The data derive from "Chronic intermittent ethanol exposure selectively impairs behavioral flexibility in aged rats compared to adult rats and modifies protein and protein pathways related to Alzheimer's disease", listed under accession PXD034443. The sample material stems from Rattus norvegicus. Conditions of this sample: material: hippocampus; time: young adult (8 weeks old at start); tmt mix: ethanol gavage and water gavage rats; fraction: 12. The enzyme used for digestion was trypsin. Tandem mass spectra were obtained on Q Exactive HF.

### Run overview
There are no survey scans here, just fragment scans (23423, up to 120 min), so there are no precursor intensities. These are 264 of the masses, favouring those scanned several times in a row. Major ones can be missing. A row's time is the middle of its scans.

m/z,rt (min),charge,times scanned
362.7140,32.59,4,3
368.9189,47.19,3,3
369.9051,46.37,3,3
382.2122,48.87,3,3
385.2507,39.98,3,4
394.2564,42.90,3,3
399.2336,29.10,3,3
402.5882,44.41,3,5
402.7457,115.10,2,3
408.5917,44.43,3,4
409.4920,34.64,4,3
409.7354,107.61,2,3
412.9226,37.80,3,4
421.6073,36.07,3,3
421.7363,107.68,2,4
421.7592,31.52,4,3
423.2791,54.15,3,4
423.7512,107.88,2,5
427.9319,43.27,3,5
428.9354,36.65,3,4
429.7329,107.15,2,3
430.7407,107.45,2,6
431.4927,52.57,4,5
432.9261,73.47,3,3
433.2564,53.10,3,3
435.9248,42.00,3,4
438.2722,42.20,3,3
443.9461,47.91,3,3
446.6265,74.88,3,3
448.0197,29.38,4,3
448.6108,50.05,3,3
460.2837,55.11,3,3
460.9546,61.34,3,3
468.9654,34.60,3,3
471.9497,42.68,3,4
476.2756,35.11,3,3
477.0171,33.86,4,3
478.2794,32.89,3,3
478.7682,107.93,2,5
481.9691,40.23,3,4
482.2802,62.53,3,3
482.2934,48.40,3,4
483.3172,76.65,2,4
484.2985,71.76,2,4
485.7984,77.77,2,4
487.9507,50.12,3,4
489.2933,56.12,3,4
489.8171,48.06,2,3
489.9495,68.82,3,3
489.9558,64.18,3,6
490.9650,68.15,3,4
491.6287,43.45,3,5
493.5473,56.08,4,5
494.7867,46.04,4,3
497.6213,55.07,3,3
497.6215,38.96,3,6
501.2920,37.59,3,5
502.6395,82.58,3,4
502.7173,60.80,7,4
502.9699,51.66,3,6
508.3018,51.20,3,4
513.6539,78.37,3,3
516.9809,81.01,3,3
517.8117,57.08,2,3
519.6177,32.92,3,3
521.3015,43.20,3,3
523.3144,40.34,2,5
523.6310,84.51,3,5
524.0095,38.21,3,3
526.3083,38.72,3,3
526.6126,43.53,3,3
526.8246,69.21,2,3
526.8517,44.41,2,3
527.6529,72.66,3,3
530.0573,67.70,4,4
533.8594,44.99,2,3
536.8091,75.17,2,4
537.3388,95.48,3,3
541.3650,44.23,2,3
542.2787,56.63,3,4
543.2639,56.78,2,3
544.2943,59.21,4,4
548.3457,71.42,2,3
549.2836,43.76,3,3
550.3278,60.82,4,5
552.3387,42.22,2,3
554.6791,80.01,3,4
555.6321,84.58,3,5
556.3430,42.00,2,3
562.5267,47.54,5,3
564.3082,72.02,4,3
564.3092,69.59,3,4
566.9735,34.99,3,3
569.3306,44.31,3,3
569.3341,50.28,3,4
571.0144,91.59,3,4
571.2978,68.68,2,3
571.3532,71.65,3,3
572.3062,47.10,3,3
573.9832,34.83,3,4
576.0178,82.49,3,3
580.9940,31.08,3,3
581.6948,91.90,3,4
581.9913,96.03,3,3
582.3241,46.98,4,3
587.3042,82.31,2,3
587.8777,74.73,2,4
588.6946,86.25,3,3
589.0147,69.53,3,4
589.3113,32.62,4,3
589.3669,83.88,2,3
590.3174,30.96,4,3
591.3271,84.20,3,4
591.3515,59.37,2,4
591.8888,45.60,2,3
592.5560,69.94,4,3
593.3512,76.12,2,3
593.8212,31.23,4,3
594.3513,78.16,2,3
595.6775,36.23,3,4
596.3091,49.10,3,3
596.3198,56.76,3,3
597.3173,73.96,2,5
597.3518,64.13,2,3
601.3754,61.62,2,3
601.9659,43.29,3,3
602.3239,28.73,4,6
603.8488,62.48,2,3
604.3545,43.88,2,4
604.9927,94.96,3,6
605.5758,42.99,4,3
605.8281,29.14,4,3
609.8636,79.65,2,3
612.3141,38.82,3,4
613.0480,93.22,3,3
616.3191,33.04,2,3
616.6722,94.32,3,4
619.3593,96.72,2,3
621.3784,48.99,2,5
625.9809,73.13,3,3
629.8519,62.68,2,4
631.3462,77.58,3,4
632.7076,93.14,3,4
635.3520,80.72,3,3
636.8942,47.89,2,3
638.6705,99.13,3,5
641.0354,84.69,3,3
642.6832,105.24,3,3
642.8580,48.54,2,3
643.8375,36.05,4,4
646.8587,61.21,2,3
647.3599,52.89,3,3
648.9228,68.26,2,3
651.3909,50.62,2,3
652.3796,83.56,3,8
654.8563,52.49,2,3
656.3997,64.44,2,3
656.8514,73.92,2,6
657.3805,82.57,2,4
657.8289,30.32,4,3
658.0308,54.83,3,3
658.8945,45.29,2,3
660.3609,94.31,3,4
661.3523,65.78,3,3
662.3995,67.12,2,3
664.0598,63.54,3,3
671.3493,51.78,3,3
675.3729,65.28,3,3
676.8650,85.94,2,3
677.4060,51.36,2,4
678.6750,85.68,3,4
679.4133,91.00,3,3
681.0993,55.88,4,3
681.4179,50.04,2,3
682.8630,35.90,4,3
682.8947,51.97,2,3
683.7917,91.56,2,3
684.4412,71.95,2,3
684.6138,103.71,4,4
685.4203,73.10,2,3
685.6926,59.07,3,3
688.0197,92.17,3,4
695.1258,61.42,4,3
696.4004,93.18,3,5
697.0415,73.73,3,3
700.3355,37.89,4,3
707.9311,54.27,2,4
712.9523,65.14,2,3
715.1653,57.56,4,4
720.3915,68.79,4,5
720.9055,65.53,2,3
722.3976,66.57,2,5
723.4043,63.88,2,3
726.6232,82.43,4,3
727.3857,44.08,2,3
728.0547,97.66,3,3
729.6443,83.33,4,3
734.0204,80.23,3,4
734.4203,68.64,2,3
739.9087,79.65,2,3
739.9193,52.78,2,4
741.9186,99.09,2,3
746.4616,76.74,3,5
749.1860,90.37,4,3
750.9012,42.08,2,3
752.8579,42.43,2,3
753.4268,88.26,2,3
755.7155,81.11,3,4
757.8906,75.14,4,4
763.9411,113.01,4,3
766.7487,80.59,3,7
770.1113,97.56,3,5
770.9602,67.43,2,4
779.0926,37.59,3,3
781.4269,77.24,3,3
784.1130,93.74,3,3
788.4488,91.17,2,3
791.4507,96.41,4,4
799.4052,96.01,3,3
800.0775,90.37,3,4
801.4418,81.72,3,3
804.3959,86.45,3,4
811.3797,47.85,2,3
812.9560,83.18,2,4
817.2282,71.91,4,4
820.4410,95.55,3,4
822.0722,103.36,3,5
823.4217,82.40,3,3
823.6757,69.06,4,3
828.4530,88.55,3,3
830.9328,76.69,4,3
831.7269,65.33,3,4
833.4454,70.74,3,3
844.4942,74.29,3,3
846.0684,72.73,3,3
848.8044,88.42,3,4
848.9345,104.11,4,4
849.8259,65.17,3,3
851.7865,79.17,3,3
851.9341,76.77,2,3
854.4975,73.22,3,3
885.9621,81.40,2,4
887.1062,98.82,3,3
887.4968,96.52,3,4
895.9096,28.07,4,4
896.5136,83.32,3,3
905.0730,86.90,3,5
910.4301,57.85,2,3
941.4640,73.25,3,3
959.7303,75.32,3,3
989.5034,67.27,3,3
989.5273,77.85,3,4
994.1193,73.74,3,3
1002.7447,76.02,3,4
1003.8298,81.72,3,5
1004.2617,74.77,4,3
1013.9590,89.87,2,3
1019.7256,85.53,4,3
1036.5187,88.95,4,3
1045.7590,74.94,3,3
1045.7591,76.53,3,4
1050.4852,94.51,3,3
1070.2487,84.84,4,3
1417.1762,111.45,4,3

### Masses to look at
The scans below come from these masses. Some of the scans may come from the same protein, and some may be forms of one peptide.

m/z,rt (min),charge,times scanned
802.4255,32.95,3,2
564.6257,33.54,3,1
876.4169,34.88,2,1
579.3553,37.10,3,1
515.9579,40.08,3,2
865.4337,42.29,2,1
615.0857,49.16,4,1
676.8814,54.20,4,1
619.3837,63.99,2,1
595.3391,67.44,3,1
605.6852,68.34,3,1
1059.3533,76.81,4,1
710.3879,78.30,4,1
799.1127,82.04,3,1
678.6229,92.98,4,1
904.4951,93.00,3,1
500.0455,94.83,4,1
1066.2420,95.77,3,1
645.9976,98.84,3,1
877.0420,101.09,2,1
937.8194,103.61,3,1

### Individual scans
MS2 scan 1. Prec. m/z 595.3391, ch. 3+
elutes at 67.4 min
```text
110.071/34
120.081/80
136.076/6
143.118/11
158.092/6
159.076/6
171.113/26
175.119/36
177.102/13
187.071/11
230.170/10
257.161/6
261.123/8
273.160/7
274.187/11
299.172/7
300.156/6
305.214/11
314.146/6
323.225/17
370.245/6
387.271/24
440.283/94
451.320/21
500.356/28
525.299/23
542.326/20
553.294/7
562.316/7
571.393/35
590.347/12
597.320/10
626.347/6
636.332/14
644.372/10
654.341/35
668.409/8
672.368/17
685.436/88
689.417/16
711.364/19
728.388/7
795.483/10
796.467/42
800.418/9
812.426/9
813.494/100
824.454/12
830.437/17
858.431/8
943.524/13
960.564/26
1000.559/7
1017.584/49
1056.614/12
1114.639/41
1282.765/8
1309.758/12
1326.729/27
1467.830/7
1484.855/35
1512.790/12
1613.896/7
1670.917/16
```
Peptide: [+304.2071]-LGEYGFQNAILVR
Estimated probability: 55%
Close rivals: [+304.2071]-LGEYGFQNALIVR (40%)
Marked peaks, assuming the first:
- 813.494: y7
- 685.436: y6
- 120.081: imm(F)
- 1017.584: y9
- 796.467: y7-NH3
- 175.119: y1
- 571.393: y5
- 500.356: y4
- 960.564: y8
- 387.271: y3
- 824.454: b5
- 187.071: internal GE
- 305.214: whole tag
- 274.187: y2
- 668.409: y6-NH3
- 1000.559: y9-NH3
- 299.172: internal NAI
- 158.092: y1-NH3
- 370.245: y3-NH3
- 159.076: internal GE-CO
- 136.076: imm(Y)
- 314.146: internal QNA
- 257.161: y2-NH3

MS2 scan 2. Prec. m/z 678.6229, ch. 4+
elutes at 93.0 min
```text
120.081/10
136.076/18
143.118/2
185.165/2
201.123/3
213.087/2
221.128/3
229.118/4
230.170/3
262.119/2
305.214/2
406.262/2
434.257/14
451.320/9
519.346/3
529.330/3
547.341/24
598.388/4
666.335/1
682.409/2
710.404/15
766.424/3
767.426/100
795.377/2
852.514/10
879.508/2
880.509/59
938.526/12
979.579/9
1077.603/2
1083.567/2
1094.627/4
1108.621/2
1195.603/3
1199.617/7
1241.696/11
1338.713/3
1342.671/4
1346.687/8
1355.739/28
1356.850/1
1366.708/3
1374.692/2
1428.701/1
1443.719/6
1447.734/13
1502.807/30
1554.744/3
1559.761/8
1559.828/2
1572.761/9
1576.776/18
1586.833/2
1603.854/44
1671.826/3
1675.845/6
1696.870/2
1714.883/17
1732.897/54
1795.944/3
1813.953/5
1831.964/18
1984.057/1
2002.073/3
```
Peptide: [+304.2071]-EIYGLVETFNFRPNEFK[+304.2071]
Estimated probability: 99%
Marked peaks:
- 767.426: b4
- 880.509: b5
- 1732.897: y11
- 1603.854: y10
- 1502.807: y9
- 1355.739: y8
- 547.341: b2
- 136.076: imm(Y)
- 1831.964: y12
- 1714.883: y11-H2O
- 710.404: b3
- 434.257: b1
- 938.526: y5
- 1241.696: y7
- 852.514: a5
- 120.081: imm(F)
- 451.320: y1
- 979.579: b6
- 1813.953: y12-H2O
- 598.388: y2
- 229.118: internal VE
- 1094.627: y6
- 201.123: internal VE-CO
- 519.346: a2
- 529.330: b2-H2O
- 2002.073: y14
- 1108.621: b7
- 1586.833: y10-NH3
- 682.409: a3
- 1077.603: y6-NH3
- 305.214: whole tag
- 406.262: a1
- 262.119: internal FN
- 1984.057: y14-H2O

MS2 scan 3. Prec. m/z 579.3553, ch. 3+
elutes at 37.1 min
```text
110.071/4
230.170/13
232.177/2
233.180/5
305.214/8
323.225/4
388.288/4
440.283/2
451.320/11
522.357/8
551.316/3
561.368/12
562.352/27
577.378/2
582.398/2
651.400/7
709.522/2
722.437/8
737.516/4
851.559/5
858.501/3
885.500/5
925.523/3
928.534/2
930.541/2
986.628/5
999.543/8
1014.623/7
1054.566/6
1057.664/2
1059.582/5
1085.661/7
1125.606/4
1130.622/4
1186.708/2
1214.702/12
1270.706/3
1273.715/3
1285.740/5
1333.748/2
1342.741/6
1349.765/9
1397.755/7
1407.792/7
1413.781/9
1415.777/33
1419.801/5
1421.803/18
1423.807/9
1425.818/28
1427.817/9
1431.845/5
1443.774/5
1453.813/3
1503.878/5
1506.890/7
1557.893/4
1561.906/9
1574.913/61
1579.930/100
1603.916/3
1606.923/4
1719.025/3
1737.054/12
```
Peptide: [+304.2071]-K[+304.2071]NYAEAK[+304.2071]
Estimated probability: 99%
Marked peaks:
- 1214.702: b5
- 451.320: y1
- 522.357: y2
- 999.543: y6
- 722.437: y4
- 305.214: whole tag
- 651.400: y3
- 1085.661: b4
- 1014.623: b3
- 1285.740: b6
- 885.500: y5
- 851.559: b2
- 986.628: a3
- 737.516: b1
- 1186.708: a5
- 1057.664: a4
- 709.522: a1

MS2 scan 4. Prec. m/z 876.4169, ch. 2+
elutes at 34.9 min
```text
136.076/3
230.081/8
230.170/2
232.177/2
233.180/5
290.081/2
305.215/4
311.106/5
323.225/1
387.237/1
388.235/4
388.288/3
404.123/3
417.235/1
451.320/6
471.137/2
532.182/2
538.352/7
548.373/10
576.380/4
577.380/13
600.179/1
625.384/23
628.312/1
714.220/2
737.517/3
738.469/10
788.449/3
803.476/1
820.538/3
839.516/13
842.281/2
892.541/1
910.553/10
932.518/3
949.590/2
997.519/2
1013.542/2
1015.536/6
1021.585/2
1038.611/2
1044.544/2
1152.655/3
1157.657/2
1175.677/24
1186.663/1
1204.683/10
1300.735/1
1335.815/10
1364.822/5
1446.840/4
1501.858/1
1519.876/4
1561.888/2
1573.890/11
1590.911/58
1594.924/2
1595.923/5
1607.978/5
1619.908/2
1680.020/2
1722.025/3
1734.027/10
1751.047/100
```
Peptide: YM[+15.9949]C[+57.0215]ENQATISSK[+304.2071]
Estimated probability: 99%
Marked peaks:
- 625.384: y3
- 839.516: y5
- 910.553: y6
- 738.469: y4
- 538.352: y2
- 451.320: y1
- 311.106: b2
- 305.215: whole tag
- 136.076: imm(Y)
- 404.123: internal C[+57.0215]EN
- 1152.655: y8
- 1038.611: y7
- 471.137: b3
- 714.220: b5
- 532.182: internal C[+57.0215]ENQ
- 1021.585: y7-NH3
- 842.281: b6
- 892.541: y6-H2O
- 600.179: b4

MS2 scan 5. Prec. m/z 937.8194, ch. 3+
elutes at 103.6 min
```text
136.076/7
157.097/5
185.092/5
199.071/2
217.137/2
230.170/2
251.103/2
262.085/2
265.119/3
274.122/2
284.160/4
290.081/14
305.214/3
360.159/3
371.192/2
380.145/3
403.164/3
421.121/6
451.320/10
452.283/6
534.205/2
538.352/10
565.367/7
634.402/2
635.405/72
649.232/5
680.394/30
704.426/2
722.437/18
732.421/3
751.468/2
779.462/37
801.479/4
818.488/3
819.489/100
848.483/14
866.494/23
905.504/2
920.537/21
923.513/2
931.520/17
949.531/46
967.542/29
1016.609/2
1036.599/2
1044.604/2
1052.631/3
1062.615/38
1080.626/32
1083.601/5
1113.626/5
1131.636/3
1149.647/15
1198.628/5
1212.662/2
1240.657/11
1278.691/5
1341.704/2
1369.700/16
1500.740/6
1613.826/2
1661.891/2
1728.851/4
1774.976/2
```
Peptide: [+304.2071]-FIDVSTLC[+57.0215]EMLDYTPSPSK[+304.2071]
Estimated probability: 99%
Marked peaks:
- 819.489: y5
- 635.405: y3
- 949.531: b6-H2O
- 1062.615: b7-H2O
- 779.462: b4
- 1080.626: b7
- 680.394: b3
- 967.542: b6
- 866.494: b5
- 920.537: y6
- 722.437: y4
- 1369.700: b9
- 848.483: b5-H2O
- 290.081: internal C[+57.0215]E
- 1240.657: b8
- 451.320: y1
- 538.352: y2
- 565.367: b2
- 136.076: imm(Y)
- 1500.740: b10
- 421.121: internal C[+57.0215]EM
- 452.283: b1
- 185.092: internal PS
- 1198.628: y8
- 1083.601: y7
- 157.097: internal PS-CO
- 801.479: y5-H2O
- 1728.851: b12
- 380.145: internal DYT
- 265.119: internal YT
- 403.164: internal LC[+57.0215]E
- 360.159: internal MLD
- 1052.631: a7
- 305.214: whole tag
- 1212.662: a8
- 262.085: internal C[+57.0215]E-CO
- 704.426: y4-H2O
- 1341.704: a9
- 1613.826: b11
- 751.468: a4
- 274.122: internal LC[+57.0215]
- 534.205: internal LC[+57.0215]EM

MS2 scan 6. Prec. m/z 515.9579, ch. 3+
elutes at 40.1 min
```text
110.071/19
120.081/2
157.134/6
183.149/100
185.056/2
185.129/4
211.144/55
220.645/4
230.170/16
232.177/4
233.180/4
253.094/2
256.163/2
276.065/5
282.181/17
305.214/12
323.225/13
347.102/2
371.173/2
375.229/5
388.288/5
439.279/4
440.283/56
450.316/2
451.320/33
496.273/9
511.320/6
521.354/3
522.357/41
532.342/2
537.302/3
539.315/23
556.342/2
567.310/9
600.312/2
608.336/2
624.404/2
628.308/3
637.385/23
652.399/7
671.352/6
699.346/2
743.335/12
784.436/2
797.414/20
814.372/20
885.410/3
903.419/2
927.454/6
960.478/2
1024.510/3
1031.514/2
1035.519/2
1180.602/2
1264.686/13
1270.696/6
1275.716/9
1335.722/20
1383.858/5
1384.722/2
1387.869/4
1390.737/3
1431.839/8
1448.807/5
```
Peptide: [+304.2071]-PLAYC[+57.0215]DAK[+304.2071]
Estimated probability: 99%
Marked peaks:
- 522.357: y2
- 451.320: y1
- 637.385: y3
- 797.414: y4
- 305.214: whole tag
- 1024.510: b6
- 1031.514: y6
- 960.478: y5

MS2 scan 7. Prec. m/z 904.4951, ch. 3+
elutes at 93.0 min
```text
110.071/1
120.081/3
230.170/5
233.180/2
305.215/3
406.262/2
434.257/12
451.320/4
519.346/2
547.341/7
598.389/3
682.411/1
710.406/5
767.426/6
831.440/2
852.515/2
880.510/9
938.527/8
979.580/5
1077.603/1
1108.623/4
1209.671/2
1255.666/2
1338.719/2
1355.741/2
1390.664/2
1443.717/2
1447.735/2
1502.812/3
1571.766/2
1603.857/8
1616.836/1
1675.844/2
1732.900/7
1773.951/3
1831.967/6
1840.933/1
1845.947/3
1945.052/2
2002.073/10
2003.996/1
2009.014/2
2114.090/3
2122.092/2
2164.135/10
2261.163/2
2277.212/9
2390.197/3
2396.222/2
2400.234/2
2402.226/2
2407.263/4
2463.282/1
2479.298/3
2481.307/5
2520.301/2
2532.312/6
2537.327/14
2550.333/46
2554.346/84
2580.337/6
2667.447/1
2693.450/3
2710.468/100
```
Same neutral mass as scan 2, at another charge and at about the same time. The peaks in common include that scan's y2, y5, y8, y9, y10, y11, y12 and y14.
Peptide: [+304.2071]-EIYGLVETFNFRPNEFK[+304.2071]
Estimated probability: 99%
Marked peaks:
- 434.257: b1
- 2002.073: y14
- 880.510: b5
- 938.527: y5
- 1603.857: y10
- 547.341: b2
- 1732.900: y11
- 767.426: b4
- 1831.967: y12
- 710.406: b3
- 979.580: b6
- 1108.623: b7
- 451.320: y1
- 1773.951: b12
- 305.215: whole tag
- 598.389: y2
- 1502.812: y9
- 120.081: imm(F)
- 2114.090: b15
- 1945.052: y13
- 1355.741: y8
- 406.262: a1
- 1338.719: b9-H2O
- 2261.163: b16
- 519.346: a2
- 852.515: a5
- 1209.671: b8
- 682.411: a3
- 1077.603: y6-NH3

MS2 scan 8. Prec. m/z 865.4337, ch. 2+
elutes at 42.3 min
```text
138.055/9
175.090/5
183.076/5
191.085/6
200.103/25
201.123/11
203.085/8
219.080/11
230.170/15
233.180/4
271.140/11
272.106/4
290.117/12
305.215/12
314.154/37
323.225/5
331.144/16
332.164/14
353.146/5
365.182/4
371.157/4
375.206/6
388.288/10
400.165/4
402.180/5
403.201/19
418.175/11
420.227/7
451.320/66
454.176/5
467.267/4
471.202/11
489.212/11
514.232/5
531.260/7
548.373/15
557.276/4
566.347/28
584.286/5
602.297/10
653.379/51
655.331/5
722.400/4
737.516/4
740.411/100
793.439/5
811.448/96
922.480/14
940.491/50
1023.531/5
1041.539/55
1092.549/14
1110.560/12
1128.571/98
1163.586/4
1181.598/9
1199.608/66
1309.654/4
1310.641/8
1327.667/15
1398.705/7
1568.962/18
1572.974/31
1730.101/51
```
Peptide: LSMAQASTEASSDK[+304.2071]
Estimated probability: 99%
Marked peaks:
- 740.411: y4
- 1128.571: y8
- 811.448: y5
- 1199.608: y9
- 451.320: y1
- 1041.539: y7
- 653.379: y3
- 940.491: y6
- 314.154: b3-H2O
- 566.347: y2
- 200.103: internal AQ
- 403.201: b4
- 331.144: internal MAQ
- 1327.667: y10
- 332.164: b3
- 922.480: y6-H2O
- 305.215: whole tag
- 1110.560: y8-H2O
- 290.117: internal SMA
- 219.080: internal SM
- 271.140: internal AQA
- 201.123: b2
- 418.175: internal SMAQ
- 602.297: b6
- 1181.598: y9-H2O
- 1310.641: y10-NH3
- 203.085: internal MA
- 531.260: b5
- 1398.705: y11
- 191.085: internal SM-CO
- 375.206: a4
- 402.180: internal MAQA
- 655.331: y10-H2O++
- 793.439: y5-H2O
- 175.090: internal MA-CO
- 584.286: b6-H2O
- 1023.531: y7-H2O
- 514.232: b5-NH3
- 1309.654: y10-H2O
- 722.400: y4-H2O
- 272.106: internal SMA-H2O

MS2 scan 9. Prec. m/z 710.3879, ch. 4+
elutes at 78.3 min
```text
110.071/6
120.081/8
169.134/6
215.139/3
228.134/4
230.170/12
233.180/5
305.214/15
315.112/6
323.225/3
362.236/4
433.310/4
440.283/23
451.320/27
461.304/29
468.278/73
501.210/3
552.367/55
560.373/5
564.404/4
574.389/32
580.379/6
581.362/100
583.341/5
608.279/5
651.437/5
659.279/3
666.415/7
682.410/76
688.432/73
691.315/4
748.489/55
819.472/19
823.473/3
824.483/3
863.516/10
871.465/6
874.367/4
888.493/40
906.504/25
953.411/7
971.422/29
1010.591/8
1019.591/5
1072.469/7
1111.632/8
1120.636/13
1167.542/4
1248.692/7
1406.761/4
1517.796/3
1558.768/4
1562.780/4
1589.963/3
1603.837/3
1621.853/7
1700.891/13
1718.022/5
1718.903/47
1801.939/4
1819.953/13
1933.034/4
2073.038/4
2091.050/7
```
Peptide: [+304.2071]-GVLNMSLTPSQGTHTFDPVTK[+304.2071]
Estimated probability: 99%
Marked peaks:
- 688.432: b4
- 748.489: y4
- 552.367: y2
- 1718.903: y13
- 888.493: b6-H2O
- 574.389: b3
- 461.304: b2
- 451.320: y1
- 906.504: b6
- 819.472: b5
- 305.214: whole tag
- 1700.891: y13-H2O
- 1120.636: b8
- 1819.953: y14
- 863.516: y5
- 1111.632: y7
- 1010.591: y6
- 120.081: imm(F)
- 1621.853: y12
- 1248.692: y8
- 2091.050: b17
- 110.071: imm(H)
- 651.437: y3
- 1019.591: b7
- 608.279: internal PSQGTH
- 1406.761: y10
- 1801.939: y14-H2O
- 362.236: b1
- 1933.034: y15
- 433.310: a2
- 228.134: internal LN
- 2073.038: b17-H2O
- 215.139: internal LT
- 501.210: internal HTFD
- 1517.796: y11-NH3
- 1603.837: y12-H2O

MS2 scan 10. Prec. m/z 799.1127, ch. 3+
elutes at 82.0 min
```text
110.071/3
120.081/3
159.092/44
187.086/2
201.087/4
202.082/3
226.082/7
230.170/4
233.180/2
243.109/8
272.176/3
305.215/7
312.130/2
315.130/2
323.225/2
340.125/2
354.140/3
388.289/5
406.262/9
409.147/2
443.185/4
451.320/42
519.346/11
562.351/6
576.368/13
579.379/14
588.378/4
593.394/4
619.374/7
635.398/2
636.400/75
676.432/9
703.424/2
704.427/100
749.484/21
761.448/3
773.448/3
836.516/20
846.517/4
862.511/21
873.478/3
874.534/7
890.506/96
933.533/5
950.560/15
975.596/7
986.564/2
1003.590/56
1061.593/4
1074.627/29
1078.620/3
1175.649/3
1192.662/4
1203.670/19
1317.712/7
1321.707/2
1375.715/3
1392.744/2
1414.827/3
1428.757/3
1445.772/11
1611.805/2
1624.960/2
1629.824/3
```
Peptide: [+304.2071]-TLGQWIAENQNSLGQK[+304.2071]
Estimated probability: 99%
Marked peaks:
- 704.427: b4
- 890.506: b5
- 636.400: y3
- 1003.590: b6
- 159.092: imm(W)
- 451.320: y1
- 1074.627: b7
- 862.511: a5
- 749.484: y4
- 836.516: y5
- 1203.670: b8
- 950.560: y6
- 579.379: y2
- 576.368: b3
- 519.346: b2
- 1445.772: b10
- 406.262: b1
- 676.432: a4
- 243.109: internal NQ
- 975.596: a6
- 1317.712: b9
- 619.374: y3-NH3
- 305.215: whole tag
- 562.351: y2-NH3
- 933.533: y6-NH3
- 201.087: internal AE
- 1192.662: y8
- 443.185: internal AENQ
- 1061.593: y7-NH3
- 1428.757: b10-NH3
- 1078.620: y7
- 873.478: b5-NH3
- 202.082: internal NS
- 1629.824: b12-NH3
- 1375.715: y10-NH3
- 1392.744: y10
- 315.130: internal AEN
- 1321.707: y9
- 986.564: b6-NH3

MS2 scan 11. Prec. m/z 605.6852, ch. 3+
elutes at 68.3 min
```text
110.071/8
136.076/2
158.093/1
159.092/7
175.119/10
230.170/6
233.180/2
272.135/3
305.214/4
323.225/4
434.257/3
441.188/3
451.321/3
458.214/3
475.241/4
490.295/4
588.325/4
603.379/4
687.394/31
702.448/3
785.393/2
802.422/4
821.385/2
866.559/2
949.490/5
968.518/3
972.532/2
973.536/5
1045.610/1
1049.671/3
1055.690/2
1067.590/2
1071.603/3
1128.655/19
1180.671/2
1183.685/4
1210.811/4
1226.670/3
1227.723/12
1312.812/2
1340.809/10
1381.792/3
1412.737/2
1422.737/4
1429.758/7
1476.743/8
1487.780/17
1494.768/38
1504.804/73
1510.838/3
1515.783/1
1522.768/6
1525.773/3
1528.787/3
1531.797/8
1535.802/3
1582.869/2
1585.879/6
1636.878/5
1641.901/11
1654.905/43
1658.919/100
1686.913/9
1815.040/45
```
Peptide: [+304.2071]-EK[+304.2071]FDVIWNR
Estimated probability: 99%
Marked peaks:
- 1815.040: precursor
- 687.394: y5
- 1128.655: b4
- 1227.723: b5
- 175.119: y1
- 1340.809: b6
- 159.092: imm(W)
- 949.490: y7
- 475.241: y3
- 305.214: whole tag
- 802.422: y6
- 588.325: y4
- 272.135: y2-NH3
- 1381.792: y8
- 434.257: b1
- 458.214: y3-NH3
- 866.559: b2
- 1312.812: a6
- 785.393: y6-NH3
- 158.093: y1-NH3

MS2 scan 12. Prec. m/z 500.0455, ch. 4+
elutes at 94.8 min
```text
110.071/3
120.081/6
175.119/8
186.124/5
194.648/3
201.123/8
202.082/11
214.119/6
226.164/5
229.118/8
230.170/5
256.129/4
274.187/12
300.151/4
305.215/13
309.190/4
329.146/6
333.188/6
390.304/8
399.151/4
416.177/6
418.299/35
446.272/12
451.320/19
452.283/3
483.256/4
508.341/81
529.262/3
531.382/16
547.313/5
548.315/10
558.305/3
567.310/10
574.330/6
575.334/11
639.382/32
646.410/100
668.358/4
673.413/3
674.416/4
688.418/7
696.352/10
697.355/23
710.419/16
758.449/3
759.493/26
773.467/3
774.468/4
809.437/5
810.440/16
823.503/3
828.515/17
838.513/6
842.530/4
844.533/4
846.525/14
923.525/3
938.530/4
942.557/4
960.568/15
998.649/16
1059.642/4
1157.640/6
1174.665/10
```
Peptide: [+304.2071]-ILDISNVDLAMGK[+304.2071]
Estimated probability: 99%
Marked peaks:
- 646.410: b3
- 508.341: y2
- 418.299: b1
- 639.382: y3
- 759.493: b4
- 451.320: y1
- 828.515: b5-H2O
- 531.382: b2
- 710.419: y4
- 960.568: b6
- 846.525: b5
- 305.215: whole tag
- 202.082: internal SN
- 1174.665: b8
- 229.118: internal LD
- 201.123: internal IS
- 390.304: a1
- 416.177: internal SNVD
- 1157.640: b8-NH3
- 214.119: internal NV
- 329.146: internal NVD
- 226.164: y1++
- 186.124: internal NV-CO
- 938.530: y6
- 1059.642: b7
- 942.557: b6-H2O
- 823.503: y5

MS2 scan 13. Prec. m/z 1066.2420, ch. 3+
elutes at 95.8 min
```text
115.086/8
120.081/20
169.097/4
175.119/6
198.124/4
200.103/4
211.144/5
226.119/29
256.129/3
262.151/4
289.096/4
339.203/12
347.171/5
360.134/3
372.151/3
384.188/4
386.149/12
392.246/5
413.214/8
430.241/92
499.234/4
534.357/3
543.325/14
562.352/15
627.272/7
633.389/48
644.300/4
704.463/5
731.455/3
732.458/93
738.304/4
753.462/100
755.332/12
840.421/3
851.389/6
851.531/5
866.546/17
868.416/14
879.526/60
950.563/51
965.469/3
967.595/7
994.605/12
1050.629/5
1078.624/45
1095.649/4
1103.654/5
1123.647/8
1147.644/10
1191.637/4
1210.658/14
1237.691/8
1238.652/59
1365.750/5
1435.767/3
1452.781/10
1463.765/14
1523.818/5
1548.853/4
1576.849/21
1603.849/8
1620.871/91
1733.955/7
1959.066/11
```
Peptide: [+304.2071]-SGLAVFAQC[+57.0215]PQLPASQNEQLPLLPASR
Estimated probability: 99%
Marked peaks:
- 753.462: y7
- 732.458: b5
- 430.241: y4
- 1620.871: y15
- 879.526: b6
- 1238.652: b9
- 950.563: b7
- 633.389: b4
- 1078.624: b8
- 226.119: internal PQ
- 1576.849: b12
- 120.081: imm(F)
- 866.546: y8
- 562.352: b3
- 1463.765: b11
- 543.325: y5
- 1210.658: a9
- 386.149: internal QC[+57.0215]P
- 994.605: y9
- 339.203: internal PQL
- 1959.066: y18
- 1452.781: y13
- 1237.691: y11
- 413.214: y4-NH3
- 1603.849: y15-NH3
- 1123.647: y10
- 627.272: internal PASQNE
- 1733.955: y16
- 175.119: y1
- 1050.629: a8
- 704.463: a5
- 1365.750: y12
- 851.531: a6
- 1523.818: y14
- 392.246: b1
- 211.144: internal LP
- 347.171: internal FAQ
- 169.097: internal PA
- 1548.853: a12
- 499.234: internal C[+57.0215]PQL
- 262.151: y2
- 384.188: internal PASQ
- 198.124: internal PQ-CO
- 289.096: internal QC[+57.0215]
- 200.103: internal AQ
- 372.151: internal QNE
- 534.357: a3
- 1435.767: y13-NH3
- 256.129: internal PAS
- 360.134: internal AQC[+57.0215]

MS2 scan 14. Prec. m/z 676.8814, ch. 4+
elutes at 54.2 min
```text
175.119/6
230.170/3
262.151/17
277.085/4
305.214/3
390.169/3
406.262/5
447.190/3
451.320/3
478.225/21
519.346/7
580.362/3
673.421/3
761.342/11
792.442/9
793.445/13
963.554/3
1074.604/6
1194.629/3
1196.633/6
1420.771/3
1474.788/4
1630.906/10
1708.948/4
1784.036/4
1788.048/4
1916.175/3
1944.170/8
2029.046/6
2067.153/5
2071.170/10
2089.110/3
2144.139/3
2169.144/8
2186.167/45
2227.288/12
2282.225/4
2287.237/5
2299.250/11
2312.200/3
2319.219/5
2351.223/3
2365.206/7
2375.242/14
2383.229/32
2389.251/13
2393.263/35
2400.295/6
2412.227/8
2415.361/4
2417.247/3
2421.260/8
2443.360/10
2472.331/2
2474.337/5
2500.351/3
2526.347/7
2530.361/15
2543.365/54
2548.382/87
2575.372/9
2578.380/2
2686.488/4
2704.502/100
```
Peptide: [+304.2071]-TLPGMNRPIQVK[+304.2071]PADSESR
Estimated probability: 99%
Marked peaks:
- 2704.502: precursor
- 2186.167: y17
- 478.225: y4
- 262.151: y2
- 2227.288: b15
- 761.342: y7
- 2299.250: y18
- 2443.360: b17
- 1630.906: y12
- 2169.144: y17-NH3
- 1944.170: b12
- 519.346: b2
- 1074.604: b7
- 175.119: y1
- 406.262: b1
- 2282.225: y18-NH3
- 2415.361: a17
- 1916.175: a12
- 673.421: b4
- 1420.771: y10
- 2089.110: y16
- 305.214: whole tag

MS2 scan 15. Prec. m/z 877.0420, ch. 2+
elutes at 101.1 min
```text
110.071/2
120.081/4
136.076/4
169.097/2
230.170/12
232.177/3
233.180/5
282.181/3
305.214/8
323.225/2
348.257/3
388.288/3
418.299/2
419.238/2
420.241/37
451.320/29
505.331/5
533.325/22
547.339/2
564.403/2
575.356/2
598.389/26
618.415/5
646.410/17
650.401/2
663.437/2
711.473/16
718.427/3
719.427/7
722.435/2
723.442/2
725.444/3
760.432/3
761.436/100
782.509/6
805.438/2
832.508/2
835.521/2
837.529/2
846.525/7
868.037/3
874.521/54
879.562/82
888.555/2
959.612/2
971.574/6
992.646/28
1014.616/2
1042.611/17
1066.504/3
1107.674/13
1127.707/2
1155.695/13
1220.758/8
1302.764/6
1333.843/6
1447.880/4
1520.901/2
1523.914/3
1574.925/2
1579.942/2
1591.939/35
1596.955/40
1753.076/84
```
Peptide: [+304.2071]-DIIDLPALFK[+304.2071]
Estimated probability: 99%
Marked peaks:
- 761.436: b4
- 1753.076: precursor
- 879.562: y5
- 874.521: b5
- 420.241: b1
- 451.320: y1
- 992.646: y6
- 598.389: y2
- 533.325: b2
- 646.410: b3
- 1042.611: b7
- 711.473: y3
- 1107.674: y7
- 1155.695: b8
- 305.214: whole tag
- 1220.758: y8
- 846.525: a5
- 1302.764: b9
- 782.509: y4
- 1333.843: y9
- 971.574: b6
- 618.415: a3
- 505.331: a2
- 120.081: imm(F)
- 868.037: precursor-H2O++
- 282.181: internal LPA
- 1014.616: a7
- 169.097: internal PA
- 1127.707: a8

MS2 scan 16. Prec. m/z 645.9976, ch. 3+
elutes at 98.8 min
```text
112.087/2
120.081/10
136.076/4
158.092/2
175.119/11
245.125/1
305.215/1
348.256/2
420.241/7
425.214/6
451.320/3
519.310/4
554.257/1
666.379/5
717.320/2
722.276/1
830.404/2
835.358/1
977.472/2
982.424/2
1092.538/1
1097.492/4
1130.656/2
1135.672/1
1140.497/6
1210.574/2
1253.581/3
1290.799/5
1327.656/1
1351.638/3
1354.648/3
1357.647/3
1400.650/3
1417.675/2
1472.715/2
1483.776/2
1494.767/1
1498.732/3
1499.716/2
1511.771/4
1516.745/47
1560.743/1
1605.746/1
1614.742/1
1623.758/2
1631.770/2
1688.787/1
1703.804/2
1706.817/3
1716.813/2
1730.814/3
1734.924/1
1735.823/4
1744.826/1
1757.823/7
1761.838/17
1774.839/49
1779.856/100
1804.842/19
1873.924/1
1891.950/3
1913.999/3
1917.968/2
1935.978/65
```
Peptide: not identified

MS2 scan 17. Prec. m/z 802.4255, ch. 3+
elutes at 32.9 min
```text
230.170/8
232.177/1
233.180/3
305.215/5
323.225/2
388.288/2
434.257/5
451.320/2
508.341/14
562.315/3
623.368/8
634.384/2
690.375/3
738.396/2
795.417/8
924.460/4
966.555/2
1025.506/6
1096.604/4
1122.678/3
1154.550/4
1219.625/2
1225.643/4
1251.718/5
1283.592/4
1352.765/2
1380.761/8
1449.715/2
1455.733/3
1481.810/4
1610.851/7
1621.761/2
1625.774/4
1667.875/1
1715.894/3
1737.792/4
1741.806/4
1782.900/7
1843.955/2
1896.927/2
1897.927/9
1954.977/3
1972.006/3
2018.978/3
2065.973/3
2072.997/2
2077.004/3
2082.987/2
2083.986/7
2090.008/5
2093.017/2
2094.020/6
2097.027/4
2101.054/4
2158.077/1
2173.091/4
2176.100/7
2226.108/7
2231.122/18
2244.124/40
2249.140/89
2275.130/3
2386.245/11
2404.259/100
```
Peptide: [+304.2071]-EQQK[+304.2071]EETEGDDGK[+304.2071]
Estimated probability: 99%
Marked peaks:
- 508.341: y2
- 1897.927: b11
- 1380.761: b6
- 795.417: y5
- 623.368: y3
- 1782.900: b10
- 1610.851: b8
- 1025.506: y7
- 434.257: b1
- 1251.718: b5
- 305.215: whole tag
- 924.460: y6
- 1481.810: b7
- 1154.550: y8
- 1283.592: y9
- 1972.006: y12
- 690.375: b3
- 1715.894: y10
- 562.315: b2
- 1122.678: b4
- 738.396: y4
- 1352.765: a6
- 451.320: y1
- 1843.955: y11
- 1667.875: b9

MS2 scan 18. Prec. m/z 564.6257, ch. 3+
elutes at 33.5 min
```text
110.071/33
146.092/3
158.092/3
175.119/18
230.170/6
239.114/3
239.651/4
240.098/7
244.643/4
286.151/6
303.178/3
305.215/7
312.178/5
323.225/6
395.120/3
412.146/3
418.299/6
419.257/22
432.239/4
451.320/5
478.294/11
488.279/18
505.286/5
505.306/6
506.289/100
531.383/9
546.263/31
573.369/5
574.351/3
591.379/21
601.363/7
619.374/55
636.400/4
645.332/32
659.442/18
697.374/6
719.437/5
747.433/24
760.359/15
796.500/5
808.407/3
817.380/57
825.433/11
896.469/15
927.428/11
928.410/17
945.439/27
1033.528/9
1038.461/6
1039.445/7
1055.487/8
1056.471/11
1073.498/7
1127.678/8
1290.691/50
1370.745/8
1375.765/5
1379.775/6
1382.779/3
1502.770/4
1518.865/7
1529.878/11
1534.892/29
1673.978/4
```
Peptide: [+304.2071]-NSLQQGDVDGAQR
Estimated probability: 99%
Marked peaks:
- 506.289: b2
- 817.380: y8
- 619.374: b3
- 645.332: y6
- 546.263: y5
- 945.439: y9
- 747.433: b4
- 419.257: b1
- 591.379: a3
- 488.279: b2-H2O
- 175.119: y1
- 928.410: y9-NH3
- 760.359: y7
- 1056.471: y10-NH3
- 478.294: a2
- 927.428: y9-H2O
- 1055.487: y10-H2O
- 601.363: b3-H2O
- 1073.498: y10
- 305.215: whole tag
- 286.151: y2-NH3
- 719.437: a4
- 158.092: y1-NH3
- 303.178: y2

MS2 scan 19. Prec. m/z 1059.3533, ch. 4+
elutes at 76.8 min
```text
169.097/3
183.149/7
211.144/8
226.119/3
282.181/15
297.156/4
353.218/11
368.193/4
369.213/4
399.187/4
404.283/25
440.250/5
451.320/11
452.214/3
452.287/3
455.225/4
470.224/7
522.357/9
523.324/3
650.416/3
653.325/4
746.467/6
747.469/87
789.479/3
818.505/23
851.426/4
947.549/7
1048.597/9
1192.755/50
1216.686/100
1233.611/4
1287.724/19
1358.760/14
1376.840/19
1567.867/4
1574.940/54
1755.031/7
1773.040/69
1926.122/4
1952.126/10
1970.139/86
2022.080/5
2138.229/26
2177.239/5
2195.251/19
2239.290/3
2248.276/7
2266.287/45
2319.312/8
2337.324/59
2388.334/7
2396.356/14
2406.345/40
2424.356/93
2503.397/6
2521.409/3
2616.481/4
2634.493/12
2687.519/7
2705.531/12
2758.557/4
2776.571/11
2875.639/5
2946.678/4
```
Peptide: [+304.2071]-VPATSK[+304.2071]PSPTPTPTPAGAASPLAAVAAPATEAPQAK[+304.2071]
Estimated probability: 90%
Marked peaks:
- 1216.686: y9
- 747.469: y4
- 1773.040: b12
- 1574.940: b10
- 1192.755: b6
- 404.283: b1
- 818.505: y5
- 1376.840: b8
- 1287.724: y10
- 282.181: internal PLA
- 1358.760: y11
- 353.218: internal PLAA
- 451.320: y1
- 1048.597: y7
- 522.357: y2
- 211.144: internal PL
- 183.149: internal PL-CO
- 947.549: y6
- 1755.031: b12-H2O
- 470.224: internal PATEA
- 455.225: internal PAGAAS
- 297.156: internal APQ
- 368.193: internal APQA
- 399.187: internal PATE
- 369.213: internal ASPL
- 452.287: internal PLAAV
- 226.119: internal PQ
- 169.097: internal PA
- 523.324: internal PLAAVA
- 650.416: y3
- 789.479: internal PATSK[+304.2071]

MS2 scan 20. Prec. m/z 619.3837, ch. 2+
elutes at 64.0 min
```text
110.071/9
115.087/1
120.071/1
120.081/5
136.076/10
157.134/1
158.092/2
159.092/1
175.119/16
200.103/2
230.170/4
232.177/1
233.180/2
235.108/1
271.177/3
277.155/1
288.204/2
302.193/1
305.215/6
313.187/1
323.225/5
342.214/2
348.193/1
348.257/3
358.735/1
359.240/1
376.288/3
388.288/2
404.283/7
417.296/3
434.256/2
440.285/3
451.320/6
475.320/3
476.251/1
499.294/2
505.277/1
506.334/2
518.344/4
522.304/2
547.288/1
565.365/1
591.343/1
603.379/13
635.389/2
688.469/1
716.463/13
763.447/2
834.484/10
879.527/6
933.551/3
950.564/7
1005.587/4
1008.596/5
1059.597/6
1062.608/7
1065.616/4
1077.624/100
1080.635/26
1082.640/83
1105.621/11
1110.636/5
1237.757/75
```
Peptide: [+304.2071]-VAQIYAIR
Estimated probability: 99%
Marked peaks:
- 1237.757: precursor
- 175.119: y1
- 716.463: b4
- 603.379: b3
- 834.484: y7
- 136.076: imm(Y)
- 950.564: b6
- 404.283: b1
- 879.527: b5
- 305.215: whole tag
- 475.320: b2
- 376.288: a1
- 271.177: y2-NH3
- 288.204: y2
- 158.092: y1-NH3
- 522.304: y4
- 763.447: y6
- 635.389: y5
- 342.214: y3-NH3
- 359.240: y3
- 313.187: internal AQI
- 505.277: y4-NH3
- 688.469: a4
- 348.193: internal IYA
- 476.251: internal AQIY

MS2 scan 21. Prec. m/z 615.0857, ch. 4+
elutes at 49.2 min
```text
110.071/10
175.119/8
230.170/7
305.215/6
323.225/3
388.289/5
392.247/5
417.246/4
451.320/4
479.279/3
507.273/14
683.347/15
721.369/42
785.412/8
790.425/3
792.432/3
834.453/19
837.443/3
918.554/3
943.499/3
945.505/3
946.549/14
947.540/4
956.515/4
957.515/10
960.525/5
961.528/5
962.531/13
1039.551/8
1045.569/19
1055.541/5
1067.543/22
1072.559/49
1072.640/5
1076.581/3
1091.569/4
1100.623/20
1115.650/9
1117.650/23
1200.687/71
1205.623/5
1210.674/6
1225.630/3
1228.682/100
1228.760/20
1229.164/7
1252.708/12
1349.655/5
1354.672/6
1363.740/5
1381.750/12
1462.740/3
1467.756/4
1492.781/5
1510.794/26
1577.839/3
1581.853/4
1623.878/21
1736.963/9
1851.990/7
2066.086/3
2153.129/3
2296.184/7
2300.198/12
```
Peptide: [+304.2071]-SDVDLLEEHK[+304.2071]HEIER
Estimated probability: 99%
Marked peaks:
- 721.369: b4
- 1510.794: y9
- 1623.878: y10
- 834.453: b5
- 683.347: y5
- 507.273: b2
- 1252.708: y7
- 1381.750: y8
- 110.071: imm(H)
- 1115.650: y6
- 1736.963: y11
- 175.119: y1
- 1851.990: y12
- 1229.164: precursor++
- 305.215: whole tag
- 1492.781: y9-H2O
- 392.247: b1
- 1363.740: y8-H2O
- 1205.623: b8
- 947.540: b6
- 417.246: y3
- 479.279: a2
- 1076.581: b7
- 2066.086: y14

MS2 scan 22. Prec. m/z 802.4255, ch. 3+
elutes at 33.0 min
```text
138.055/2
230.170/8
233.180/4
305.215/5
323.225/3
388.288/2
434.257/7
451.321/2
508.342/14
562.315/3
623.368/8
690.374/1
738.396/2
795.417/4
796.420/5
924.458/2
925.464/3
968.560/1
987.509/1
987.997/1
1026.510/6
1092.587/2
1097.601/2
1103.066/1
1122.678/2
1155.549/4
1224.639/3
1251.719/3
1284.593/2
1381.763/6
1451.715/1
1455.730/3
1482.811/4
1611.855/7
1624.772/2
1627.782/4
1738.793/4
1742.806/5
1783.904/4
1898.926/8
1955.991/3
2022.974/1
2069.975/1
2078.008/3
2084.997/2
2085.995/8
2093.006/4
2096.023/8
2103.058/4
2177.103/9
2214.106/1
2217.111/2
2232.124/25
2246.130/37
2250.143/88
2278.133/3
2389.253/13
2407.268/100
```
Same precursor as scan 17 and at about the same time. Recurring here: scan 17's b4, b5, y1, y2, y3, y4, y5 and y6.
Peptide: [+304.2071]-EQQK[+304.2071]EETEGDDGK[+304.2071]
Estimated probability: 90%
Marked peaks:
- 508.342: y2
- 623.368: y3
- 434.257: b1
- 305.215: whole tag
- 796.420: precursor-H2O+++
- 795.417: y5
- 1251.719: b5
- 562.315: b2
- 1122.678: b4
- 738.396: y4
- 451.321: y1
- 924.458: y6
- 690.374: b3

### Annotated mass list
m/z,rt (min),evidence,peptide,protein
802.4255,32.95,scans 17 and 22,[+304.2071]-EQQK[+304.2071]EETEGDDGK[+304.2071],Hmgn5
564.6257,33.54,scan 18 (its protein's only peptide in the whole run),[+304.2071]-NSLQQGDVDGAQR,Prrt2 (rests on one peptide)
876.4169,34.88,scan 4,YM[+15.9949]C[+57.0215]ENQATISSK[+304.2071],Alb
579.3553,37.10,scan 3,[+304.2071]-K[+304.2071]NYAEAK[+304.2071],Alb
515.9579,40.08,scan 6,[+304.2071]-PLAYC[+57.0215]DAK[+304.2071],Anxa6
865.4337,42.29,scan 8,LSMAQASTEASSDK[+304.2071],Padi2
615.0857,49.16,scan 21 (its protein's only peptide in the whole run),[+304.2071]-SDVDLLEEHK[+304.2071]HEIER,Daam2 (rests on one peptide)
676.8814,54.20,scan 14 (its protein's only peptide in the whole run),[+304.2071]-TLPGMNRPIQVK[+304.2071]PADSESR,Celf3 (rests on one peptide)
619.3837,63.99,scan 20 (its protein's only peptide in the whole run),[+304.2071]-VAQIYAIR,Rps16 (rests on one peptide)
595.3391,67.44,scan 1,[+304.2071]-LGEYGFQNAILVR (I or L uncertain),a variant or close relative of Alb
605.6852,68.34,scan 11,[+304.2071]-EK[+304.2071]FDVIWNR,Atpaf1
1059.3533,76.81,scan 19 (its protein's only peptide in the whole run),[+304.2071]-VPATSK[+304.2071]PSPTPTPTPAGAASPLAAVAAPATEAPQAK[+304.2071],Ncam1 (rests on one peptide)
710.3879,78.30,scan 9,[+304.2071]-GVLNMSLTPSQGTHTFDPVTK[+304.2071],Ap3m2
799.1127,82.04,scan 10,[+304.2071]-TLGQWIAENQNSLGQK[+304.2071],Mpi
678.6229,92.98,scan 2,[+304.2071]-EIYGLVETFNFRPNEFK[+304.2071],Atpaf1
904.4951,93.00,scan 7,[+304.2071]-EIYGLVETFNFRPNEFK[+304.2071],Atpaf1
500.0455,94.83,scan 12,[+304.2071]-ILDISNVDLAMGK[+304.2071],Timm44
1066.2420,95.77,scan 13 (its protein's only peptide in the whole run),[+304.2071]-SGLAVFAQC[+57.0215]PQLPASQNEQLPLLPASR,Snph (rests on one peptide)
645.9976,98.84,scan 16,no label,-
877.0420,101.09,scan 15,[+304.2071]-DIIDLPALFK[+304.2071],Padi2
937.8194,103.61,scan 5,[+304.2071]-FIDVSTLC[+57.0215]EMLDYTPSPSK[+304.2071],Mpi

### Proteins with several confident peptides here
- Scans 1, 3 and 4: 3 peptides of Albumin (Alb, P02770) or of its close relatives.
- Scans 2, 7 and 11: 2 peptides of ATP synthase mitochondrial F1 complex assembly factor 1 (Predicted), isoform CRA_a (Atpaf1, A6JZ48). These scans cover residues 202-210 and 306-322 of its 348 residues.
- Scans 5 and 10: 2 peptides of Mannose-6-phosphate isomerase (Mpi, Q68FX1). These scans cover residues 70-85 and 302-320 of its 423 residues.
- Scans 8 and 15: 2 peptides of Protein-arginine deiminase type-2 (Padi2, P20717). These scans cover residues 79-92 and 565-574 of its 665 residues.